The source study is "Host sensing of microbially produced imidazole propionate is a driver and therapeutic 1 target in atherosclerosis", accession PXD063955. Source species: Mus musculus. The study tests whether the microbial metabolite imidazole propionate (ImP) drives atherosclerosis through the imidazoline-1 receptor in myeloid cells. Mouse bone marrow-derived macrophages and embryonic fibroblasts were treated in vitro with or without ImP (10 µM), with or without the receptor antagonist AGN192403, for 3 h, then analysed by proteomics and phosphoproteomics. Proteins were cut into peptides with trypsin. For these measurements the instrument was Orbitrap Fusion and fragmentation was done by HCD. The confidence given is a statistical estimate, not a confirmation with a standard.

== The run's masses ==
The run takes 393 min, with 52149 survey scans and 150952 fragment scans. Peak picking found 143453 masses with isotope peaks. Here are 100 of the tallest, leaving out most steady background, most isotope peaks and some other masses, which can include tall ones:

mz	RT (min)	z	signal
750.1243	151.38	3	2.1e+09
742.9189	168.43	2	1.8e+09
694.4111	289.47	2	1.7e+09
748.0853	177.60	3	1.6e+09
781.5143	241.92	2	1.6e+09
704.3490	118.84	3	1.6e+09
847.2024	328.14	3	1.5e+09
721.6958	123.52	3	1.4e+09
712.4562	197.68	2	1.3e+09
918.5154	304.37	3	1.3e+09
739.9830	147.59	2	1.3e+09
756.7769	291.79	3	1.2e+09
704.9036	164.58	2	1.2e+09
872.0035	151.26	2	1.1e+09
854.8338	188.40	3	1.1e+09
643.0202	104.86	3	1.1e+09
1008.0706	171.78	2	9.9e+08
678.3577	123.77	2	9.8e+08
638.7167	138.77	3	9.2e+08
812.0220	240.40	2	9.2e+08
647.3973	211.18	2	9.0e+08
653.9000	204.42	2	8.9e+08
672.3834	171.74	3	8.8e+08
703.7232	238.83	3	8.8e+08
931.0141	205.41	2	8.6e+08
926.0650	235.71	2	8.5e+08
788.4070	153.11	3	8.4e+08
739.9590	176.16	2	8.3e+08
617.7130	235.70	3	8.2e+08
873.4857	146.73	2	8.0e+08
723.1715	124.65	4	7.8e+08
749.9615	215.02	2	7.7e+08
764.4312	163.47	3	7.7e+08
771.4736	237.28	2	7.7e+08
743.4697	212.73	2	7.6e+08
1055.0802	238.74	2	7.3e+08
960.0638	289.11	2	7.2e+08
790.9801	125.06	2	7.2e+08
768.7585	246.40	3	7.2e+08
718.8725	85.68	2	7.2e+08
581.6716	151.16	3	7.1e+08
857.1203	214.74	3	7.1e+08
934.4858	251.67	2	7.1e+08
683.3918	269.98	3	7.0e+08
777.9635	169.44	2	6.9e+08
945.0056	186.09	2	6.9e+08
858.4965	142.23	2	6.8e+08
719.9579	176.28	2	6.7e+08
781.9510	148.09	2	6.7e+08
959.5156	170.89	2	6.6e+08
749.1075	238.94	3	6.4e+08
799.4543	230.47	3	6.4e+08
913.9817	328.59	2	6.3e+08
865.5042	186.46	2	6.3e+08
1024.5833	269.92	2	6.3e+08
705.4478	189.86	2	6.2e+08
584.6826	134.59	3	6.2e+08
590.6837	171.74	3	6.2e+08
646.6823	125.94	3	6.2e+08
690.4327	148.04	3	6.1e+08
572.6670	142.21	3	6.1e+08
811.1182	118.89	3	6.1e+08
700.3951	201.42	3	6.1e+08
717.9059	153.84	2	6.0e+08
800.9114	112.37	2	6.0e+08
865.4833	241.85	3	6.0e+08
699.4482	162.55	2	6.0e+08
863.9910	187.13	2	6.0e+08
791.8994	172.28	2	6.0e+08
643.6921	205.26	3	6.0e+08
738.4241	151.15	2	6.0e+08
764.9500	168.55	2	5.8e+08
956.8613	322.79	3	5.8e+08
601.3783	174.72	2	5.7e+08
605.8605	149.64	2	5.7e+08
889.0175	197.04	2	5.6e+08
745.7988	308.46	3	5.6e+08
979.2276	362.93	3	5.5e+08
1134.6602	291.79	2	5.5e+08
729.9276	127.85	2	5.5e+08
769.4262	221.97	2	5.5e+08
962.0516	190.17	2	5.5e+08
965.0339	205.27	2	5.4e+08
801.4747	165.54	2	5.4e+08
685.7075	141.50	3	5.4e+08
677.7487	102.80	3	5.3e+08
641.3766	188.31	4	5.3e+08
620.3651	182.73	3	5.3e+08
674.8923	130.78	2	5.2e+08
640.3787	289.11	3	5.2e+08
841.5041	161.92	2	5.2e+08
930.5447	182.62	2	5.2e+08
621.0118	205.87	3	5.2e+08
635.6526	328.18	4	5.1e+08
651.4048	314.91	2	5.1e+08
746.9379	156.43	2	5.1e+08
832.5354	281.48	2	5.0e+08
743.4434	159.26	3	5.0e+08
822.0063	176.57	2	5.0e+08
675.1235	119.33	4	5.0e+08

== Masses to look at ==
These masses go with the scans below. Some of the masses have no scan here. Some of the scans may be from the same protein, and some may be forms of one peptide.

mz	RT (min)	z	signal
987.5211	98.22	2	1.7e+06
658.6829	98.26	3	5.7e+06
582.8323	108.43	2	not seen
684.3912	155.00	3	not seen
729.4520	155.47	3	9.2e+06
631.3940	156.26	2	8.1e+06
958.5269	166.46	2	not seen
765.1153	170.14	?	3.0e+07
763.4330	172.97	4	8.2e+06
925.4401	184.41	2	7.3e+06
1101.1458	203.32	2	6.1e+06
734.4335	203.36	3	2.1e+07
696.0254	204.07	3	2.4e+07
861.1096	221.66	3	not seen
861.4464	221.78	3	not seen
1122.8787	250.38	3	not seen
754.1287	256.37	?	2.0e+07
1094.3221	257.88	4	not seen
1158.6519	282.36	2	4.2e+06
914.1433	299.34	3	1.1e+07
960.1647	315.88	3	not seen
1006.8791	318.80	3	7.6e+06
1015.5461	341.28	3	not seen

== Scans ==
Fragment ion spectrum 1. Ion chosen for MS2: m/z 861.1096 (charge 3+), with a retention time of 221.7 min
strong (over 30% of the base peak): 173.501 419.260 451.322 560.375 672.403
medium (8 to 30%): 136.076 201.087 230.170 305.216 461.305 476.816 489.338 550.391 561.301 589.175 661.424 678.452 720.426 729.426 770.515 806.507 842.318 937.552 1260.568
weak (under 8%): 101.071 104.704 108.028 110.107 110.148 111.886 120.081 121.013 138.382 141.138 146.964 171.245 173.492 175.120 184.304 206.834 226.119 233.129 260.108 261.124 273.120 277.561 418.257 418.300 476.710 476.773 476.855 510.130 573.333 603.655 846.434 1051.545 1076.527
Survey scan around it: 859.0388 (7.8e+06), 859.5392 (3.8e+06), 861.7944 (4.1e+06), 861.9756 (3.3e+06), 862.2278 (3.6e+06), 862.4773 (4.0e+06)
Likeliest peptide: [+304.2071]-NPGVGN[+0.9840]GDDEAAELMQQVK[+304.2071]
Confidence: probable, 90%
Source protein: Microtubule-associated protein RP/EB family member 1 (Mapre1, Q61166)
Peak assignments:
* 451.32 = y1 +K[+304.2071]
* 550.39 = y2 +V
* 678.45 = y3 +Q
* 806.51 = y4 +Q
* 937.55 = y5 +M
* 419.26 = b1 +[+304.2071]-N
* 573.33 = b3 +PG
* 672.40 = b4 +V
* 729.43 = b5 +G
* 1260.57 = b10
* 661.42 = y3-NH3
* 101.07 = imm Q
* 305.22 = whole tag

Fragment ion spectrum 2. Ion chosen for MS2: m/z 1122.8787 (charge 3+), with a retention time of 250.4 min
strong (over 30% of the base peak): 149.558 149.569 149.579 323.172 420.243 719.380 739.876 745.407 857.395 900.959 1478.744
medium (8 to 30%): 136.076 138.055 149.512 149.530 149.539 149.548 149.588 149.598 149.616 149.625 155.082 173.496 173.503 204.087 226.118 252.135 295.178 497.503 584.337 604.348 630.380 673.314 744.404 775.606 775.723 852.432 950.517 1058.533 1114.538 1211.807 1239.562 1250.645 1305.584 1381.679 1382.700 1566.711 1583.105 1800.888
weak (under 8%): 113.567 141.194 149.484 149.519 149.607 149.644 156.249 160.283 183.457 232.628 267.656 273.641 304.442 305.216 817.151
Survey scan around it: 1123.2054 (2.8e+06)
Likeliest peptide: [+304.2071]-DPLDPSEC[+57.0215]GYQPPGAPPGLGSIPSPSC[+57.0215]GPR
Confidence: probable, 90%
Source protein: Ribonuclease P protein subunit p25-like protein (Rpp25l, Q99JH1)
Peak assignments:
* 673.31 = y6
* 857.40 = y8 +PS
* 1114.54 = y11 +GSI
* 1478.74 = y15
* 739.88 = y15++
* 852.43 = y18++ +PGA
* 900.96 = y19++ +P
* 420.24 = b1 +[+304.2071]-D
* 630.38 = b3 +PL
* 745.41 = b4 +D
* 1058.53 = b7 +PSE
* 1566.71 = b11
* 155.08 = PG internal
* 226.12 = QP internal
* 252.14 = PPG internal
* 323.17 = QPP internal
* 136.08 = imm Y
* 305.22 = whole tag

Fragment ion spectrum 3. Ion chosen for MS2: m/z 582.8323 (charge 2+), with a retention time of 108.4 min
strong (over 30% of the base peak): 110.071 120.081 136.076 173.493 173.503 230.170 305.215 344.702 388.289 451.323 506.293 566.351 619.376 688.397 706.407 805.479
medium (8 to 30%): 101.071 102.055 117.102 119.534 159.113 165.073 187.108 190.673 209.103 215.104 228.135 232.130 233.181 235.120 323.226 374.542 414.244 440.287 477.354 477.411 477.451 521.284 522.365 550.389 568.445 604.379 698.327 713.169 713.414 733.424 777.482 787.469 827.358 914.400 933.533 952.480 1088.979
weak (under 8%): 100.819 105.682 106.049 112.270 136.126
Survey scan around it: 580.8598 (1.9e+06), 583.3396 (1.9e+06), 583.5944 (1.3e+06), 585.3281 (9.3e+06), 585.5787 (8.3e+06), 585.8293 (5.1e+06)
Likeliest peptide: [+304.2071]-GGSISVQVN
Confidence: confident, 98%
Source protein: Nucleolar and coiled-body phosphoprotein 1 (Nolc1, E9Q5C9)
Peak assignments:
* 232.13 = y2 +VN
* 506.29 = b3 +[+304.2071]-GGS
* 619.38 = b4 +I
* 706.41 = b5 +S
* 805.48 = b6 +V
* 933.53 = b7 +Q
* 215.10 = y2-NH3
* 688.40 = b5-H2O
* 787.47 = b6-H2O
* 777.48 = a6
* 101.07 = imm Q
* 305.22 = whole tag

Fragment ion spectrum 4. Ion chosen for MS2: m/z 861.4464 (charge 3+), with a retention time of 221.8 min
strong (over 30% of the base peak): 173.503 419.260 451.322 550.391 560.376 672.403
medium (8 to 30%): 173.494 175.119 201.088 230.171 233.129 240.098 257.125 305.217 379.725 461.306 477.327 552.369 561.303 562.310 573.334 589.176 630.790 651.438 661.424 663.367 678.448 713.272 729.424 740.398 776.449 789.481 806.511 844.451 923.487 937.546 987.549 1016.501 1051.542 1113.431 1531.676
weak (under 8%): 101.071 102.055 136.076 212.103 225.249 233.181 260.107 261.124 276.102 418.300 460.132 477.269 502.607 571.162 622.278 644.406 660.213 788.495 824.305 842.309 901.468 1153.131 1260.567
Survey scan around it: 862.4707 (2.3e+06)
Likeliest peptide: [+304.2071]-NPGVGN[+0.9840]GDDEAAELMQQVK[+304.2071] via the M+1 peak
Confidence: probable, 90%
Source protein: Microtubule-associated protein RP/EB family member 1 (Mapre1, Q61166)
Peak assignments:
* 451.32 = y1 +K[+304.2071]
* 550.39 = y2 +V
* 678.45 = y3 +Q
* 806.51 = y4 +Q
* 937.55 = y5 +M
* 419.26 = b1 +[+304.2071]-N
* 573.33 = b3 +PG
* 672.40 = b4 +V
* 729.42 = b5 +G
* 844.45 = b6 +N[+0.9840]
* 901.47 = b7 +G
* 1016.50 = b8 +D
* 1260.57 = b10 +DE
* 1531.68 = b13 +AAE
* 661.42 = y3-NH3
* 788.50 = y4-H2O
* 789.48 = y4-NH3
* 644.41 = a4
* 201.09 = EA internal
* 257.13 = QQ internal
* 260.11 = MQ internal
* 101.07 = imm Q
* 102.06 = imm E
* 305.22 = whole tag

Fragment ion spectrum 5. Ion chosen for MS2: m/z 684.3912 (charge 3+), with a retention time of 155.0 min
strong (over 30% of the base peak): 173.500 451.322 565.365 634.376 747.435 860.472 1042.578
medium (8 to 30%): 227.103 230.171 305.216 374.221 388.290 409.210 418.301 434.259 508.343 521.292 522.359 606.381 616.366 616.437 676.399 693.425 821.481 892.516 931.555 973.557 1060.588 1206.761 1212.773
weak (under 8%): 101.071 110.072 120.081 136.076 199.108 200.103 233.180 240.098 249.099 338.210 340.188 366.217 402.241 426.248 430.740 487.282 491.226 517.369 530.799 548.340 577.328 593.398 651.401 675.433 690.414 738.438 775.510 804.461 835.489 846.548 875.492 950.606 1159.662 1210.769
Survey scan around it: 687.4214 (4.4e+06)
Likeliest peptide: [+304.2071]-ESLPELSVAQQNK[+304.2071]
Confidence: confident, 99%
Source protein: COP9 signalosome complex subunit 7b (Cops7b, Q8BV13)
Peak assignments:
* 451.32 = y1 +K[+304.2071]
* 565.37 = y2 +N
* 693.43 = y3 +Q
* 821.48 = y4 +Q
* 892.52 = y5 +A
* 434.26 = b1 +[+304.2071]-E
* 521.29 = b2 +S
* 634.38 = b3 +L
* 860.47 = b5 +PE
* 973.56 = b6 +L
* 1060.59 = b7 +S
* 1159.66 = b8 +V
* 548.34 = y2-NH3
* 676.40 = y3-NH3
* 804.46 = y4-NH3
* 875.49 = y5-NH3
* 616.37 = b3-H2O
* 1042.58 = b7-H2O
* 606.38 = a3
* 199.11 = PE-CO internal
* 200.10 = AQ internal
* 227.10 = PE internal
* 340.19 = LPE internal
* 101.07 = imm Q
* 305.22 = whole tag

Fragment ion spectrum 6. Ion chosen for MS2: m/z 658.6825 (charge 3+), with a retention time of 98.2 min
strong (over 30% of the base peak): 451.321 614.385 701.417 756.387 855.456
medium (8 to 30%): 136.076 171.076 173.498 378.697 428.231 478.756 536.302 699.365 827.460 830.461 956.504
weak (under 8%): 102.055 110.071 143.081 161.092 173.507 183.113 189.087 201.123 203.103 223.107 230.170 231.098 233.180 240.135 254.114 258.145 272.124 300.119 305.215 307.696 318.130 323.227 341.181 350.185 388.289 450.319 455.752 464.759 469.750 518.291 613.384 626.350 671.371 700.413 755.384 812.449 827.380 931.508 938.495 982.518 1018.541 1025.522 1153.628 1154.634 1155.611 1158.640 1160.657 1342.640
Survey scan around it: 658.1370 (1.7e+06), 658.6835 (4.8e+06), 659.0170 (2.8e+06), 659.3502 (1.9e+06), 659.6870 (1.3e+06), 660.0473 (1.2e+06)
Likeliest peptide: [+304.2071]-GSSYGVTSTESYK[+304.2071]
Confidence: confident, 99%
Source protein: RNA-binding protein 10 (Rbm10, Q99KG3)
Peak assignments:
* 451.32 = y1 +K[+304.2071]
* 614.39 = y2 +Y
* 307.70 = y2++
* 701.42 = y3 +S
* 830.46 = y4 +E
* 931.51 = y5 +T
* 1018.54 = y6 +S
* 536.30 = b3 +[+304.2071]-GSS
* 699.37 = b4 +Y
* 756.39 = b5 +G
* 855.46 = b6 +V
* 956.50 = b7 +T
* 812.45 = y4-H2O
* 518.29 = b3-H2O
* 938.50 = b7-H2O
* 1025.52 = b8-H2O
* 1342.64 = b11-H2O
* 671.37 = a4
* 827.46 = a6
* 161.09 = TS-CO internal
* 171.08 = TS-H2O internal
* 183.11 = VT-H2O internal
* 189.09 = TS internal
* 201.12 = VT internal
* 203.10 = TE-CO internal
* 231.10 = TE internal
* 240.14 = GVT-H2O internal
* 258.15 = GVT internal
* 300.12 = STE-H2O internal
* 318.13 = STE internal
* 102.06 = imm E
* 136.08 = imm Y
* 305.22 = whole tag

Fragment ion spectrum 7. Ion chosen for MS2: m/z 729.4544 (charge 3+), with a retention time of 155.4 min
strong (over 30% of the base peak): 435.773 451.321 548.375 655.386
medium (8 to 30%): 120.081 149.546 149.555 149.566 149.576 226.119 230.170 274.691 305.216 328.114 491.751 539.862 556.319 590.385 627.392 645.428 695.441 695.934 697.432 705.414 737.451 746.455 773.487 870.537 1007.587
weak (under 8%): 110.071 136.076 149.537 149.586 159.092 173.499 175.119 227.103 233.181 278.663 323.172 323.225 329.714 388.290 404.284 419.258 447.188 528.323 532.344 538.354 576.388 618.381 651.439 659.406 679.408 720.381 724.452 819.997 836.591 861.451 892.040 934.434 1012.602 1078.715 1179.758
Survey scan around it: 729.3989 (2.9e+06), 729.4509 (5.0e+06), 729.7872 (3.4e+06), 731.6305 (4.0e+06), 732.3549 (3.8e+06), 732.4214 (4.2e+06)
Likeliest peptide: [+304.2071]-VK[+304.2071]LETPNTFPK[+304.2071]
Confidence: confident, 99%
Source protein: Nucleolar and coiled-body phosphoprotein 1 (Nolc1, E9Q5C9)
Peak assignments:
* 451.32 = y1 +K[+304.2071]
* 548.38 = y2 +P
* 274.69 = y2++
* 695.44 = y3 +F
* 1007.59 = y6 +PNT
* 892.04 = y10++
* 404.28 = b1 +[+304.2071]-V
* 836.59 = b2 +K[+304.2071]
* 1078.72 = b4 +LE
* 539.86 = b4++
* 1179.76 = b5 +T
* 590.39 = b5++
* 695.93 = b7++ +PN
* 746.46 = b8++ +T
* 820.00 = b9++ +F
* 737.45 = b8-H2O++
* 120.08 = imm F
* 305.22 = whole tag

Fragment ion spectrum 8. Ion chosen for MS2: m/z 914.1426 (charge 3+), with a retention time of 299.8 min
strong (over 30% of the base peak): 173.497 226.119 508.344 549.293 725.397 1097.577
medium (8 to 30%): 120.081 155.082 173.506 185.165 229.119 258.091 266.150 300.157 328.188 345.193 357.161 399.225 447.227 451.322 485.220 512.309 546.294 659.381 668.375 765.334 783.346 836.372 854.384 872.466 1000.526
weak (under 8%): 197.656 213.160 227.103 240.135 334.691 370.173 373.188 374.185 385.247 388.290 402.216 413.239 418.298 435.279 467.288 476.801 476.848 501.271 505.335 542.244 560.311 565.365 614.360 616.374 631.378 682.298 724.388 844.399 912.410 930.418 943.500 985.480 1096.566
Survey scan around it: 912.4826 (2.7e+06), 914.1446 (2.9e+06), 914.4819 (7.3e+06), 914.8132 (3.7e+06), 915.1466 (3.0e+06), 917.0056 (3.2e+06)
Likeliest peptide: VLDALFPC[+57.0215]VQGGTTAIPGAFGC[+57.0215]GK[+304.2071]
Confidence: confident, 99%
Source protein: V-type proton ATPase catalytic subunit A (Atp6v1a, P50516)
Peak assignments:
* 451.32 = y1 +K[+304.2071]
* 508.34 = y2 +G
* 668.38 = y3 +C[+57.0215]
* 334.69 = y3++
* 725.40 = y4 +G
* 872.47 = y5 +F
* 943.50 = y6 +A
* 1000.53 = y7 +G
* 1097.58 = y8 +P
* 549.29 = y8++
* 213.16 = b2 +VL
* 328.19 = b3 +D
* 399.23 = b4 +A
* 512.31 = b5 +L
* 659.38 = b6 +F
* 185.17 = a2
* 155.08 = PG internal
* 226.12 = PGA internal
* 229.12 = LD internal
* 258.09 = PC[+57.0215] internal
* 300.16 = LDA internal
* 357.16 = PC[+57.0215]V internal
* 373.19 = PGAF internal
* 413.24 = LDAL internal
* 447.23 = DALF internal
* 485.22 = PC[+57.0215]VQ internal
* 542.24 = PC[+57.0215]VQG internal
* 120.08 = imm F

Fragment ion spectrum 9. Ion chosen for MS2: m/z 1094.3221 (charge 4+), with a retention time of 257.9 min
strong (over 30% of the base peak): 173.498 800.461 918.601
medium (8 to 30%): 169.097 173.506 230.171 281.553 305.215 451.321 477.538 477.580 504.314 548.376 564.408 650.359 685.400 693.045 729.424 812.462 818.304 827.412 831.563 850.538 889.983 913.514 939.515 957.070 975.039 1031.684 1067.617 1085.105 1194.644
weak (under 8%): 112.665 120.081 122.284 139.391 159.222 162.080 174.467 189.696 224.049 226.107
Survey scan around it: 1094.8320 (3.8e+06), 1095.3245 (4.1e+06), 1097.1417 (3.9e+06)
Likeliest peptide: [+304.2071]-AQPGAAPGLYQQSAEGSSGQSTATNSQSYTIISPAVLK[+304.2071]
Confidence: possible, 60%
Runners-up: another sequence or form (possible, 40%)
Source protein: RNA-binding protein 10 (Rbm10, Q99KG3), if the peptide is right
Peak assignments:
* 451.32 = y1 +K[+304.2071]
* 564.41 = y2 +L
* 831.56 = y5 +PAV
* 918.60 = y6 +S
* 1031.68 = y7 +I
* 504.31 = b2 +[+304.2071]-AQ
* 729.42 = b5 +PGA
* 800.46 = b6 +A
* 1067.62 = b9 +PGL
* 305.22 = whole tag

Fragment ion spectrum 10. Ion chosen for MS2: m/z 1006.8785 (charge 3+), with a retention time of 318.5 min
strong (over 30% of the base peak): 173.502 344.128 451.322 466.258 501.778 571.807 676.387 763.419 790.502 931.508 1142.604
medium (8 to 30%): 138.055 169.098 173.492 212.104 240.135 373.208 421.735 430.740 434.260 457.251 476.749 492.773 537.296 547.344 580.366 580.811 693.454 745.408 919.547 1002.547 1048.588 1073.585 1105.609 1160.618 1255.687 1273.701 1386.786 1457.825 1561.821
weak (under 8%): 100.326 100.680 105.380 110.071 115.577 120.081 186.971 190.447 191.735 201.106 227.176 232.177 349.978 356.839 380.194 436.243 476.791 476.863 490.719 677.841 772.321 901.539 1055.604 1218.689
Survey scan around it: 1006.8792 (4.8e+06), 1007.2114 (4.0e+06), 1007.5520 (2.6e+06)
Likeliest peptide: [+304.2071]-ELESPAAASLLAPMDLGEEPLEK[+304.2071]
Confidence: confident, 99%
Source protein: Ectonucleotide pyrophosphatase/phosphodiesterase family member 1 (Enpp1, P06802)
Peak assignments:
* 451.32 = y1 +K[+304.2071]
* 580.37 = y2 +E
* 693.45 = y3 +L
* 790.50 = y4 +P
* 919.55 = y5 +E
* 1048.59 = y6 +E
* 1105.61 = y7 +G
* 1218.69 = y8 +L
* 1561.82 = y11 +PMD
* 434.26 = b1 +[+304.2071]-E
* 547.34 = b2 +L
* 676.39 = b3 +E
* 763.42 = b4 +S
* 931.51 = b6 +PA
* 1002.55 = b7 +A
* 1073.59 = b8 +A
* 1160.62 = b9 +S
* 1273.70 = b10 +L
* 1386.79 = b11 +L
* 1457.83 = b12 +A
* 901.54 = y5-H2O
* 745.41 = b4-H2O
* 1142.60 = b9-H2O
* 1255.69 = b10-H2O
* 169.10 = PA internal
* 227.18 = LL internal
* 240.14 = PAA internal
* 344.13 = PMD internal

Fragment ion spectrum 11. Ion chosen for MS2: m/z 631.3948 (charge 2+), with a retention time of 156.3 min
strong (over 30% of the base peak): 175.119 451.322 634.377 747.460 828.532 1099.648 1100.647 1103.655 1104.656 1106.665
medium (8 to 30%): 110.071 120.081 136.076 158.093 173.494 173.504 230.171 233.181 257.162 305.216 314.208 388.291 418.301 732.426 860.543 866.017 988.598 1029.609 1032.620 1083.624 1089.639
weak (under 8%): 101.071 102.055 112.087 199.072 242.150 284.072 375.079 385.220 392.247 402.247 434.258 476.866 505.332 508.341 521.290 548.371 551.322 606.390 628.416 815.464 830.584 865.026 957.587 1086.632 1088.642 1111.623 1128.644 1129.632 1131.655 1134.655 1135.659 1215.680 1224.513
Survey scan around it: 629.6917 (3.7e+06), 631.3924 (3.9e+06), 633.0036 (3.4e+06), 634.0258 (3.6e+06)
Likeliest peptide: [+304.2071]-ESLLLQVR
Confidence: confident, 99%
Source protein: Large ribosomal subunit protein mL37 (Mrpl37, Q921S7)
Peak assignments:
* 175.12 = y1 +R
* 402.25 = y3 +QV
* 628.42 = y5 +LL
* 828.53 = y7 +SL
* 434.26 = b1 +[+304.2071]-E
* 521.29 = b2 +S
* 634.38 = b3 +L
* 747.46 = b4 +L
* 860.54 = b5 +L
* 988.60 = b6 +Q
* 158.09 = y1-NH3
* 257.16 = y2-NH3
* 385.22 = y3-NH3
* 314.21 = SLL internal
* 101.07 = imm Q
* 102.06 = imm E
* 112.09 = imm R-NH3
* 305.22 = whole tag

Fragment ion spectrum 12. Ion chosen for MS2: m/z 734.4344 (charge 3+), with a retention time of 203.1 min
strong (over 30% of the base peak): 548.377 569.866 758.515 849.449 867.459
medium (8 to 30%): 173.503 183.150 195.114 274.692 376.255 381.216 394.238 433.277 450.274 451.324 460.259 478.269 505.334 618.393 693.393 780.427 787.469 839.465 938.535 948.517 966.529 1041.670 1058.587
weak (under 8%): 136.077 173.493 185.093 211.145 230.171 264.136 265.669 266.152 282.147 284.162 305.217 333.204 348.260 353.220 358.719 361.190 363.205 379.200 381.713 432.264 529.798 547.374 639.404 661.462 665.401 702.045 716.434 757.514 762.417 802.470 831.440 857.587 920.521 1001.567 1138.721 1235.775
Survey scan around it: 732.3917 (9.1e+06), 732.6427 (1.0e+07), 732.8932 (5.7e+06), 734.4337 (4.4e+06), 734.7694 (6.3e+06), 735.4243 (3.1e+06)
Likeliest peptide: [+304.2071]-AGPYSSVPPPSVPLPK[+304.2071]
Confidence: confident, 99%
Source protein: Nucleolar and coiled-body phosphoprotein 1 (Nolc1, E9Q5C9)
Peak assignments:
* 451.32 = y1 +K[+304.2071]
* 548.38 = y2 +P
* 274.69 = y2++
* 661.46 = y3 +L
* 758.52 = y4 +P
* 857.59 = y5 +V
* 1041.67 = y7 +PS
* 1138.72 = y8 +P
* 569.87 = y8++
* 1235.78 = y9 +P
* 618.39 = y9++
* 376.26 = b1 +[+304.2071]-A
* 433.28 = b2 +G
* 693.39 = b4 +PY
* 780.43 = b5 +S
* 867.46 = b6 +S
* 966.53 = b7 +V
* 762.42 = b5-H2O
* 849.45 = b6-H2O
* 948.52 = b7-H2O
* 348.26 = a1
* 665.40 = a4
* 839.47 = a6
* 938.54 = a7
* 183.15 = PL-CO internal
* 185.09 = PS internal
* 195.11 = PP internal
* 211.15 = PL internal
* 264.14 = PPS-H2O internal
* 266.15 = SVP-H2O internal
* 282.15 = PPS internal
* 284.16 = SVP internal
* 379.20 = PPPS internal
* 381.22 = SVPP internal
* 478.27 = PPPSV internal
* 136.08 = imm Y
* 305.22 = whole tag

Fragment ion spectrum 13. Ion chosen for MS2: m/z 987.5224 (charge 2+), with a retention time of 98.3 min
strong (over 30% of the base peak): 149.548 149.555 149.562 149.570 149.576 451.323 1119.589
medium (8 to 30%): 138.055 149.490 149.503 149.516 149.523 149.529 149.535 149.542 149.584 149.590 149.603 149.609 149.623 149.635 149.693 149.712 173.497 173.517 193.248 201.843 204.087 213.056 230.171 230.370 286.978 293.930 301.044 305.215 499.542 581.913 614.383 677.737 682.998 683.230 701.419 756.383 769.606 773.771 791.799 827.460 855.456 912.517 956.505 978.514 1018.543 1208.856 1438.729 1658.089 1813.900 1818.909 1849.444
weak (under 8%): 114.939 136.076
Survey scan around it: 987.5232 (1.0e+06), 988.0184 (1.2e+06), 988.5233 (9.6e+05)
The same neutral mass as scan 6, in a different charge state and at about the same time. Recurring here: scan 6's b5, b6, b7, y1, y2, y3 and y6.
Likeliest peptide: [+304.2071]-GSSYGVTSTESYK[+304.2071]
Confidence: confident, 99%
Source protein: RNA-binding protein 10 (Rbm10, Q99KG3)
Peak assignments:
* 451.32 = y1 +K[+304.2071]
* 614.38 = y2 +Y
* 701.42 = y3 +S
* 1018.54 = y6 +STE
* 1119.59 = y7 +T
* 1438.73 = y10 +YGV
* 756.38 = b5
* 855.46 = b6 +V
* 956.51 = b7 +T
* 827.46 = a6
* 978.51 = precursor-H2O++
* 136.08 = imm Y
* 305.22 = whole tag

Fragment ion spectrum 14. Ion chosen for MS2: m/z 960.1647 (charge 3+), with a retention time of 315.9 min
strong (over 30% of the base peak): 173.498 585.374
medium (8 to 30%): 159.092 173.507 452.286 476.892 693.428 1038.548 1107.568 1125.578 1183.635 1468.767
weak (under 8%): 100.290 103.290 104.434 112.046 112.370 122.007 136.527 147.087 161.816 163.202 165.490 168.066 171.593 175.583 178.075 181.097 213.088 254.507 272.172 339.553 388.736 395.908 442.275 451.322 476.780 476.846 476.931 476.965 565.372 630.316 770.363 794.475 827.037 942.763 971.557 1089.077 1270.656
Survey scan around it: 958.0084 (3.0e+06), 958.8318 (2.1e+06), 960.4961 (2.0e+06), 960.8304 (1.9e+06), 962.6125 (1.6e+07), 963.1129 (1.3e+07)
Likeliest peptide: [+304.2071]-FLQTEDSWVPTSPDTGLDPLTVR
Confidence: confident, 99%
Source protein: Ribonuclease P protein subunit p25-like protein (Rpp25l, Q99JH1)
Peak assignments:
* 585.37 = y5
* 971.56 = y9
* 1183.64 = y11 +PD
* 1468.77 = y14 +PTS
* 452.29 = b1 +[+304.2071]-F
* 565.37 = b2 +L
* 693.43 = b3 +Q
* 794.48 = b4 +T
* 1038.55 = b6 +ED
* 1125.58 = b7 +S
* 1107.57 = b7-H2O
* 213.09 = PD internal
* 159.09 = imm W

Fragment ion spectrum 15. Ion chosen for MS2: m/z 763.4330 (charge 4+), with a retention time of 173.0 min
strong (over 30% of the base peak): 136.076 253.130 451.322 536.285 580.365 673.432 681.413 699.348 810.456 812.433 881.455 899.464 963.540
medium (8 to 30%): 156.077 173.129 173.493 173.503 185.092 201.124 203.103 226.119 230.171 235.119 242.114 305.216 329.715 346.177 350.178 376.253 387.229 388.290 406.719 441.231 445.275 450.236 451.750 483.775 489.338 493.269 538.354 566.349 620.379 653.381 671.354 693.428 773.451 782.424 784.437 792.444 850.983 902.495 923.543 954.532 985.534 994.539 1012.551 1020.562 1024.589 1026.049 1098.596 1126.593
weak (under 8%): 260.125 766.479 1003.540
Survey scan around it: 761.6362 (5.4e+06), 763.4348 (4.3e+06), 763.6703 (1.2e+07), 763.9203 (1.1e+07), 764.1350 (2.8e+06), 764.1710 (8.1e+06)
Likeliest peptide: [+304.2071]-ALMPPVK[+304.2071]PSPGPETSAVEDSK[+304.2071] via the M+1 peak
Confidence: probable, 90%
Source protein: Pleckstrin homology domain-containing family O member 2 (Plekho2, Q8K124)
Peak assignments:
* 451.32 = y1 +K[+304.2071]
* 538.35 = y2 +S
* 653.38 = y3 +D
* 782.42 = y4 +E
* 376.25 = b1 +[+304.2071]-A
* 489.34 = b2 +L
* 620.38 = b3 +M
* 673.43 = b7++
* 305.22 = whole tag

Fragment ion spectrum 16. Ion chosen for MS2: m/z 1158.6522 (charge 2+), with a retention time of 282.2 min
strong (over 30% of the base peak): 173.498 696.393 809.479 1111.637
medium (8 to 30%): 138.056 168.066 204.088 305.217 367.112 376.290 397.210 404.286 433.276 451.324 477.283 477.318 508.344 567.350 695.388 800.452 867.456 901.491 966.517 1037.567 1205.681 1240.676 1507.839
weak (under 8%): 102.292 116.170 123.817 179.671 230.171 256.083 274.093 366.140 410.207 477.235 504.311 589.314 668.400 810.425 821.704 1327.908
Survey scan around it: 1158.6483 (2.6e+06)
Likeliest peptide: [+304.2071]-VYEIPGLEPITYEGK[+304.2071]
Confidence: confident, 99%
Source protein: Large ribosomal subunit protein mL37 (Mrpl37, Q921S7)
Peak assignments:
* 451.32 = y1 +K[+304.2071]
* 508.34 = y2 +G
* 800.45 = y4 +YE
* 1111.64 = y7 +PIT
* 1240.68 = y8 +E
* 1507.84 = y11 +PGL
* 404.29 = b1 +[+304.2071]-V
* 567.35 = b2 +Y
* 696.39 = b3 +E
* 809.48 = b4 +I
* 1205.68 = b8
* 376.29 = a1
* 668.40 = a3
* 397.21 = EIPG internal
* 305.22 = whole tag

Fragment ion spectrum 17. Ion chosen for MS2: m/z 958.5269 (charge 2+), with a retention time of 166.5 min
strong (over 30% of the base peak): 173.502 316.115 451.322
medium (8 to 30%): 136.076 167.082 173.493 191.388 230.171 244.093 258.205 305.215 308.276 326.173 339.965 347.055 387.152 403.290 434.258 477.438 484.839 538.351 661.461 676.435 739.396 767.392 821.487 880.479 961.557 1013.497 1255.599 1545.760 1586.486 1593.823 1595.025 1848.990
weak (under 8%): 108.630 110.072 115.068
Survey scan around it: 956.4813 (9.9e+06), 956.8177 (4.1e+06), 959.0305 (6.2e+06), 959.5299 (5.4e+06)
Likeliest peptide: [+304.2071]-EEGFLSQC[+57.0215]PIK[+304.2071]
Confidence: confident, 99%
Source protein: Ectonucleotide pyrophosphatase/phosphodiesterase family member 1 (Enpp1, P06802)
Peak assignments:
* 451.32 = y1 +K[+304.2071]
* 661.46 = y3 +PI
* 821.49 = y4 +C[+57.0215]
* 434.26 = b1 +[+304.2071]-E
* 767.39 = b4 +EGF
* 880.48 = b5 +L
* 1255.60 = b8 +SQC[+57.0215]
* 739.40 = a4
* 305.22 = whole tag

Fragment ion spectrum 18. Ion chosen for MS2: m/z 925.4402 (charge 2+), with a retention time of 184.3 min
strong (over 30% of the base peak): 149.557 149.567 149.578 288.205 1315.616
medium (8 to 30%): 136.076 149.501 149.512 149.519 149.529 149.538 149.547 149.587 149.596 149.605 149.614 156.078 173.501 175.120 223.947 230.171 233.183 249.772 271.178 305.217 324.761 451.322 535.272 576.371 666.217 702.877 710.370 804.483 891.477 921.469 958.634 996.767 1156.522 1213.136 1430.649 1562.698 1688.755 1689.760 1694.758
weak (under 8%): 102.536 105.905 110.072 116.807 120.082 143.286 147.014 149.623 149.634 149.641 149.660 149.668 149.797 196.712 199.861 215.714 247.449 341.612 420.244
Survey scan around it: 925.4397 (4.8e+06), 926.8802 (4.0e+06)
Likeliest peptide: [+304.2071]-DDFSNC[+57.0215]LYQDLR
Confidence: probable, 90%
Source protein: Ectonucleotide pyrophosphatase/phosphodiesterase family member 1 (Enpp1, P06802)
Peak assignments:
* 175.12 = y1 +R
* 288.21 = y2 +L
* 1315.62 = y10
* 1430.65 = y11 +D
* 420.24 = b1 +[+304.2071]-D
* 535.27 = b2 +D
* 1562.70 = b10
* 271.18 = y2-NH3
* 120.08 = imm F
* 136.08 = imm Y
* 305.22 = whole tag

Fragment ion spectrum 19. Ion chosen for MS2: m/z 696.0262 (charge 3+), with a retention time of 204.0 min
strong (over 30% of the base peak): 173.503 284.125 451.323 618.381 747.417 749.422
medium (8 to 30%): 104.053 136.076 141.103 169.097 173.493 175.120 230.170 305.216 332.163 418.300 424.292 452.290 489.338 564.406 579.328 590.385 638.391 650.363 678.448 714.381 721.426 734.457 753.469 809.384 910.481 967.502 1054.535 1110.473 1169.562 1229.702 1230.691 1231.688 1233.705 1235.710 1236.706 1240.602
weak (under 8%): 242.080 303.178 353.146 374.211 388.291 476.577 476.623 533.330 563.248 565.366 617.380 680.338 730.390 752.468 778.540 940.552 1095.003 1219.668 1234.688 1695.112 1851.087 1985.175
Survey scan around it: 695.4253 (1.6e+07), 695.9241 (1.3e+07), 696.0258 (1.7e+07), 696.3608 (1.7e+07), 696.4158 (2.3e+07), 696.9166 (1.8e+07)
Likeliest peptide: [+304.2071]-LAEMPADSGYPAYLGAR
Confidence: confident, 99%
Source protein: V-type proton ATPase catalytic subunit A (Atp6v1a, P50516)
Peak assignments:
* 175.12 = y1 +R
* 303.18 = y3 +GA
* 579.33 = y5 +YL
* 650.36 = y6 +A
* 747.42 = y7 +P
* 374.21 = y7++
* 910.48 = y8 +Y
* 967.50 = y9 +G
* 1054.54 = y10 +S
* 1169.56 = y11 +D
* 1240.60 = y12 +A
* 418.30 = b1 +[+304.2071]-L
* 489.34 = b2 +A
* 618.38 = b3 +E
* 749.42 = b4 +M
* 730.39 = y7-NH3
* 590.39 = a3
* 721.43 = a4
* 141.10 = PA-CO internal
* 169.10 = PA internal
* 284.13 = PAD internal
* 332.16 = YPA internal
* 104.05 = imm M
* 136.08 = imm Y
* 305.22 = whole tag

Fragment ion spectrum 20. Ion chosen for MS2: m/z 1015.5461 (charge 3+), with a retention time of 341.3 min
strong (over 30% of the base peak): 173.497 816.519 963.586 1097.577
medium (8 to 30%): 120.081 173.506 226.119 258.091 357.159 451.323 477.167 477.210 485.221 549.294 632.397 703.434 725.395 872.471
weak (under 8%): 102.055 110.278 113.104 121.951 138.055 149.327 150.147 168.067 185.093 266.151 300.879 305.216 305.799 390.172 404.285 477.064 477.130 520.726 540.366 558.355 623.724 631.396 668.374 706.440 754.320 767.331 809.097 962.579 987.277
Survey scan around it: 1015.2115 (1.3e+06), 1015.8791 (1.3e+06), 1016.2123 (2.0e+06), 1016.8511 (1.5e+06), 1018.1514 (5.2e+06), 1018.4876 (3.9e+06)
Compared with scan 8, the neutral mass is about 304.21 Da heavier. The peaks in common include that scan's y1, y3, y4, y5, y8 and y8++. Moved by the same mass: that scan's b3 to 632.40, b4 to 703.43, b5 to 816.52, b6 to 963.59.
Likeliest peptide: [+304.2071]-VLDALFPC[+57.0215]VQGGTTAIPGAFGC[+57.0215]GK[+304.2071]
Confidence: probable, 90%
Source protein: V-type proton ATPase catalytic subunit A (Atp6v1a, P50516)
Peak assignments:
* 451.32 = y1 +K[+304.2071]
* 668.37 = y3 +C[+57.0215]G
* 725.40 = y4 +G
* 872.47 = y5 +F
* 1097.58 = y8 +PGA
* 549.29 = y8++
* 404.29 = b1 +[+304.2071]-V
* 632.40 = b3 +LD
* 703.43 = b4 +A
* 816.52 = b5 +L
* 963.59 = b6 +F
* 226.12 = PGA internal
* 258.09 = PC[+57.0215] internal
* 357.16 = PC[+57.0215]V internal
* 485.22 = PC[+57.0215]VQ internal
* 120.08 = imm F
* 305.22 = whole tag

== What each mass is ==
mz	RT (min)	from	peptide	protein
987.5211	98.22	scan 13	[+304.2071]-GSSYGVTSTESYK[+304.2071]	Rbm10
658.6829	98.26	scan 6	[+304.2071]-GSSYGVTSTESYK[+304.2071]	Rbm10
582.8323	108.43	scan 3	[+304.2071]-GGSISVQVN	Nolc1
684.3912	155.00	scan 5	[+304.2071]-ESLPELSVAQQNK[+304.2071]	Cops7b
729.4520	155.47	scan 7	[+304.2071]-VK[+304.2071]LETPNTFPK[+304.2071]	Nolc1
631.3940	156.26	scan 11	[+304.2071]-ESLLLQVR	Mrpl37
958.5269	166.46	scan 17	[+304.2071]-EEGFLSQC[+57.0215]PIK[+304.2071]	Enpp1
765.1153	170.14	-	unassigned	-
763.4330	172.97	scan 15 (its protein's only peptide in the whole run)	[+304.2071]-ALMPPVK[+304.2071]PSPGPETSAVEDSK[+304.2071] via the M+1 peak	Plekho2 (rests on one peptide)
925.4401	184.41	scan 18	[+304.2071]-DDFSNC[+57.0215]LYQDLR	Enpp1
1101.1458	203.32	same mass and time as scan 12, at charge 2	[+304.2071]-AGPYSSVPPPSVPLPK[+304.2071]	Nolc1
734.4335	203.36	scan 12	[+304.2071]-AGPYSSVPPPSVPLPK[+304.2071]	Nolc1
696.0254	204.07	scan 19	[+304.2071]-LAEMPADSGYPAYLGAR	Atp6v1a
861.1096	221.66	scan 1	[+304.2071]-NPGVGN[+0.9840]GDDEAAELMQQVK[+304.2071]	Mapre1
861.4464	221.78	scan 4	[+304.2071]-NPGVGN[+0.9840]GDDEAAELMQQVK[+304.2071] via the M+1 peak	Mapre1
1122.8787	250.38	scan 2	[+304.2071]-DPLDPSEC[+57.0215]GYQPPGAPPGLGSIPSPSC[+57.0215]GPR	Rpp25l
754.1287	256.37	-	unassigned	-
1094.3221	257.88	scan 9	[+304.2071]-AQPGAAPGLYQQSAEGSSGQSTATNSQSYTIISPAVLK[+304.2071] (uncertain)	Rbm10, if the peptide is right
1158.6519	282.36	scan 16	[+304.2071]-VYEIPGLEPITYEGK[+304.2071]	Mrpl37
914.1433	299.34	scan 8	VLDALFPC[+57.0215]VQGGTTAIPGAFGC[+57.0215]GK[+304.2071]	Atp6v1a
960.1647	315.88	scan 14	[+304.2071]-FLQTEDSWVPTSPDTGLDPLTVR	Rpp25l
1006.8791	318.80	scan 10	[+304.2071]-ELESPAAASLLAPMDLGEEPLEK[+304.2071]	Enpp1
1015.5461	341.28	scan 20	[+304.2071]-VLDALFPC[+57.0215]VQGGTTAIPGAFGC[+57.0215]GK[+304.2071]	Atp6v1a

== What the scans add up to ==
- Scans 2 and 14: 2 peptides of Ribonuclease P protein subunit p25-like protein (Rpp25l, Q99JH1). These scans cover residues 89-111 and 124-153 of its 163 residues.
- Scans 3, 7 and 12: 3 peptides of Nucleolar and coiled-body phosphoprotein 1 (Nolc1, E9Q5C9). These scans cover residues 295-310, 606-616 and 687-695 of its 702 residues.
- Scans 8, 19 and 20: 2 peptides of V-type proton ATPase catalytic subunit A (Atp6v1a, P50516). These scans cover residues 233-256 and 365-381 of its 617 residues.
- Scans 10, 17 and 18: 3 peptides of Ectonucleotide pyrophosphatase/phosphodiesterase family member 1 (Enpp1, P06802). These scans cover residues 22-44, 589-599 and 687-698 of its 906 residues.
- Scans 11 and 16: 2 peptides of Large ribosomal subunit protein mL37 (Mrpl37, Q921S7). These scans cover residues 49-63 and 216-223 of its 423 residues.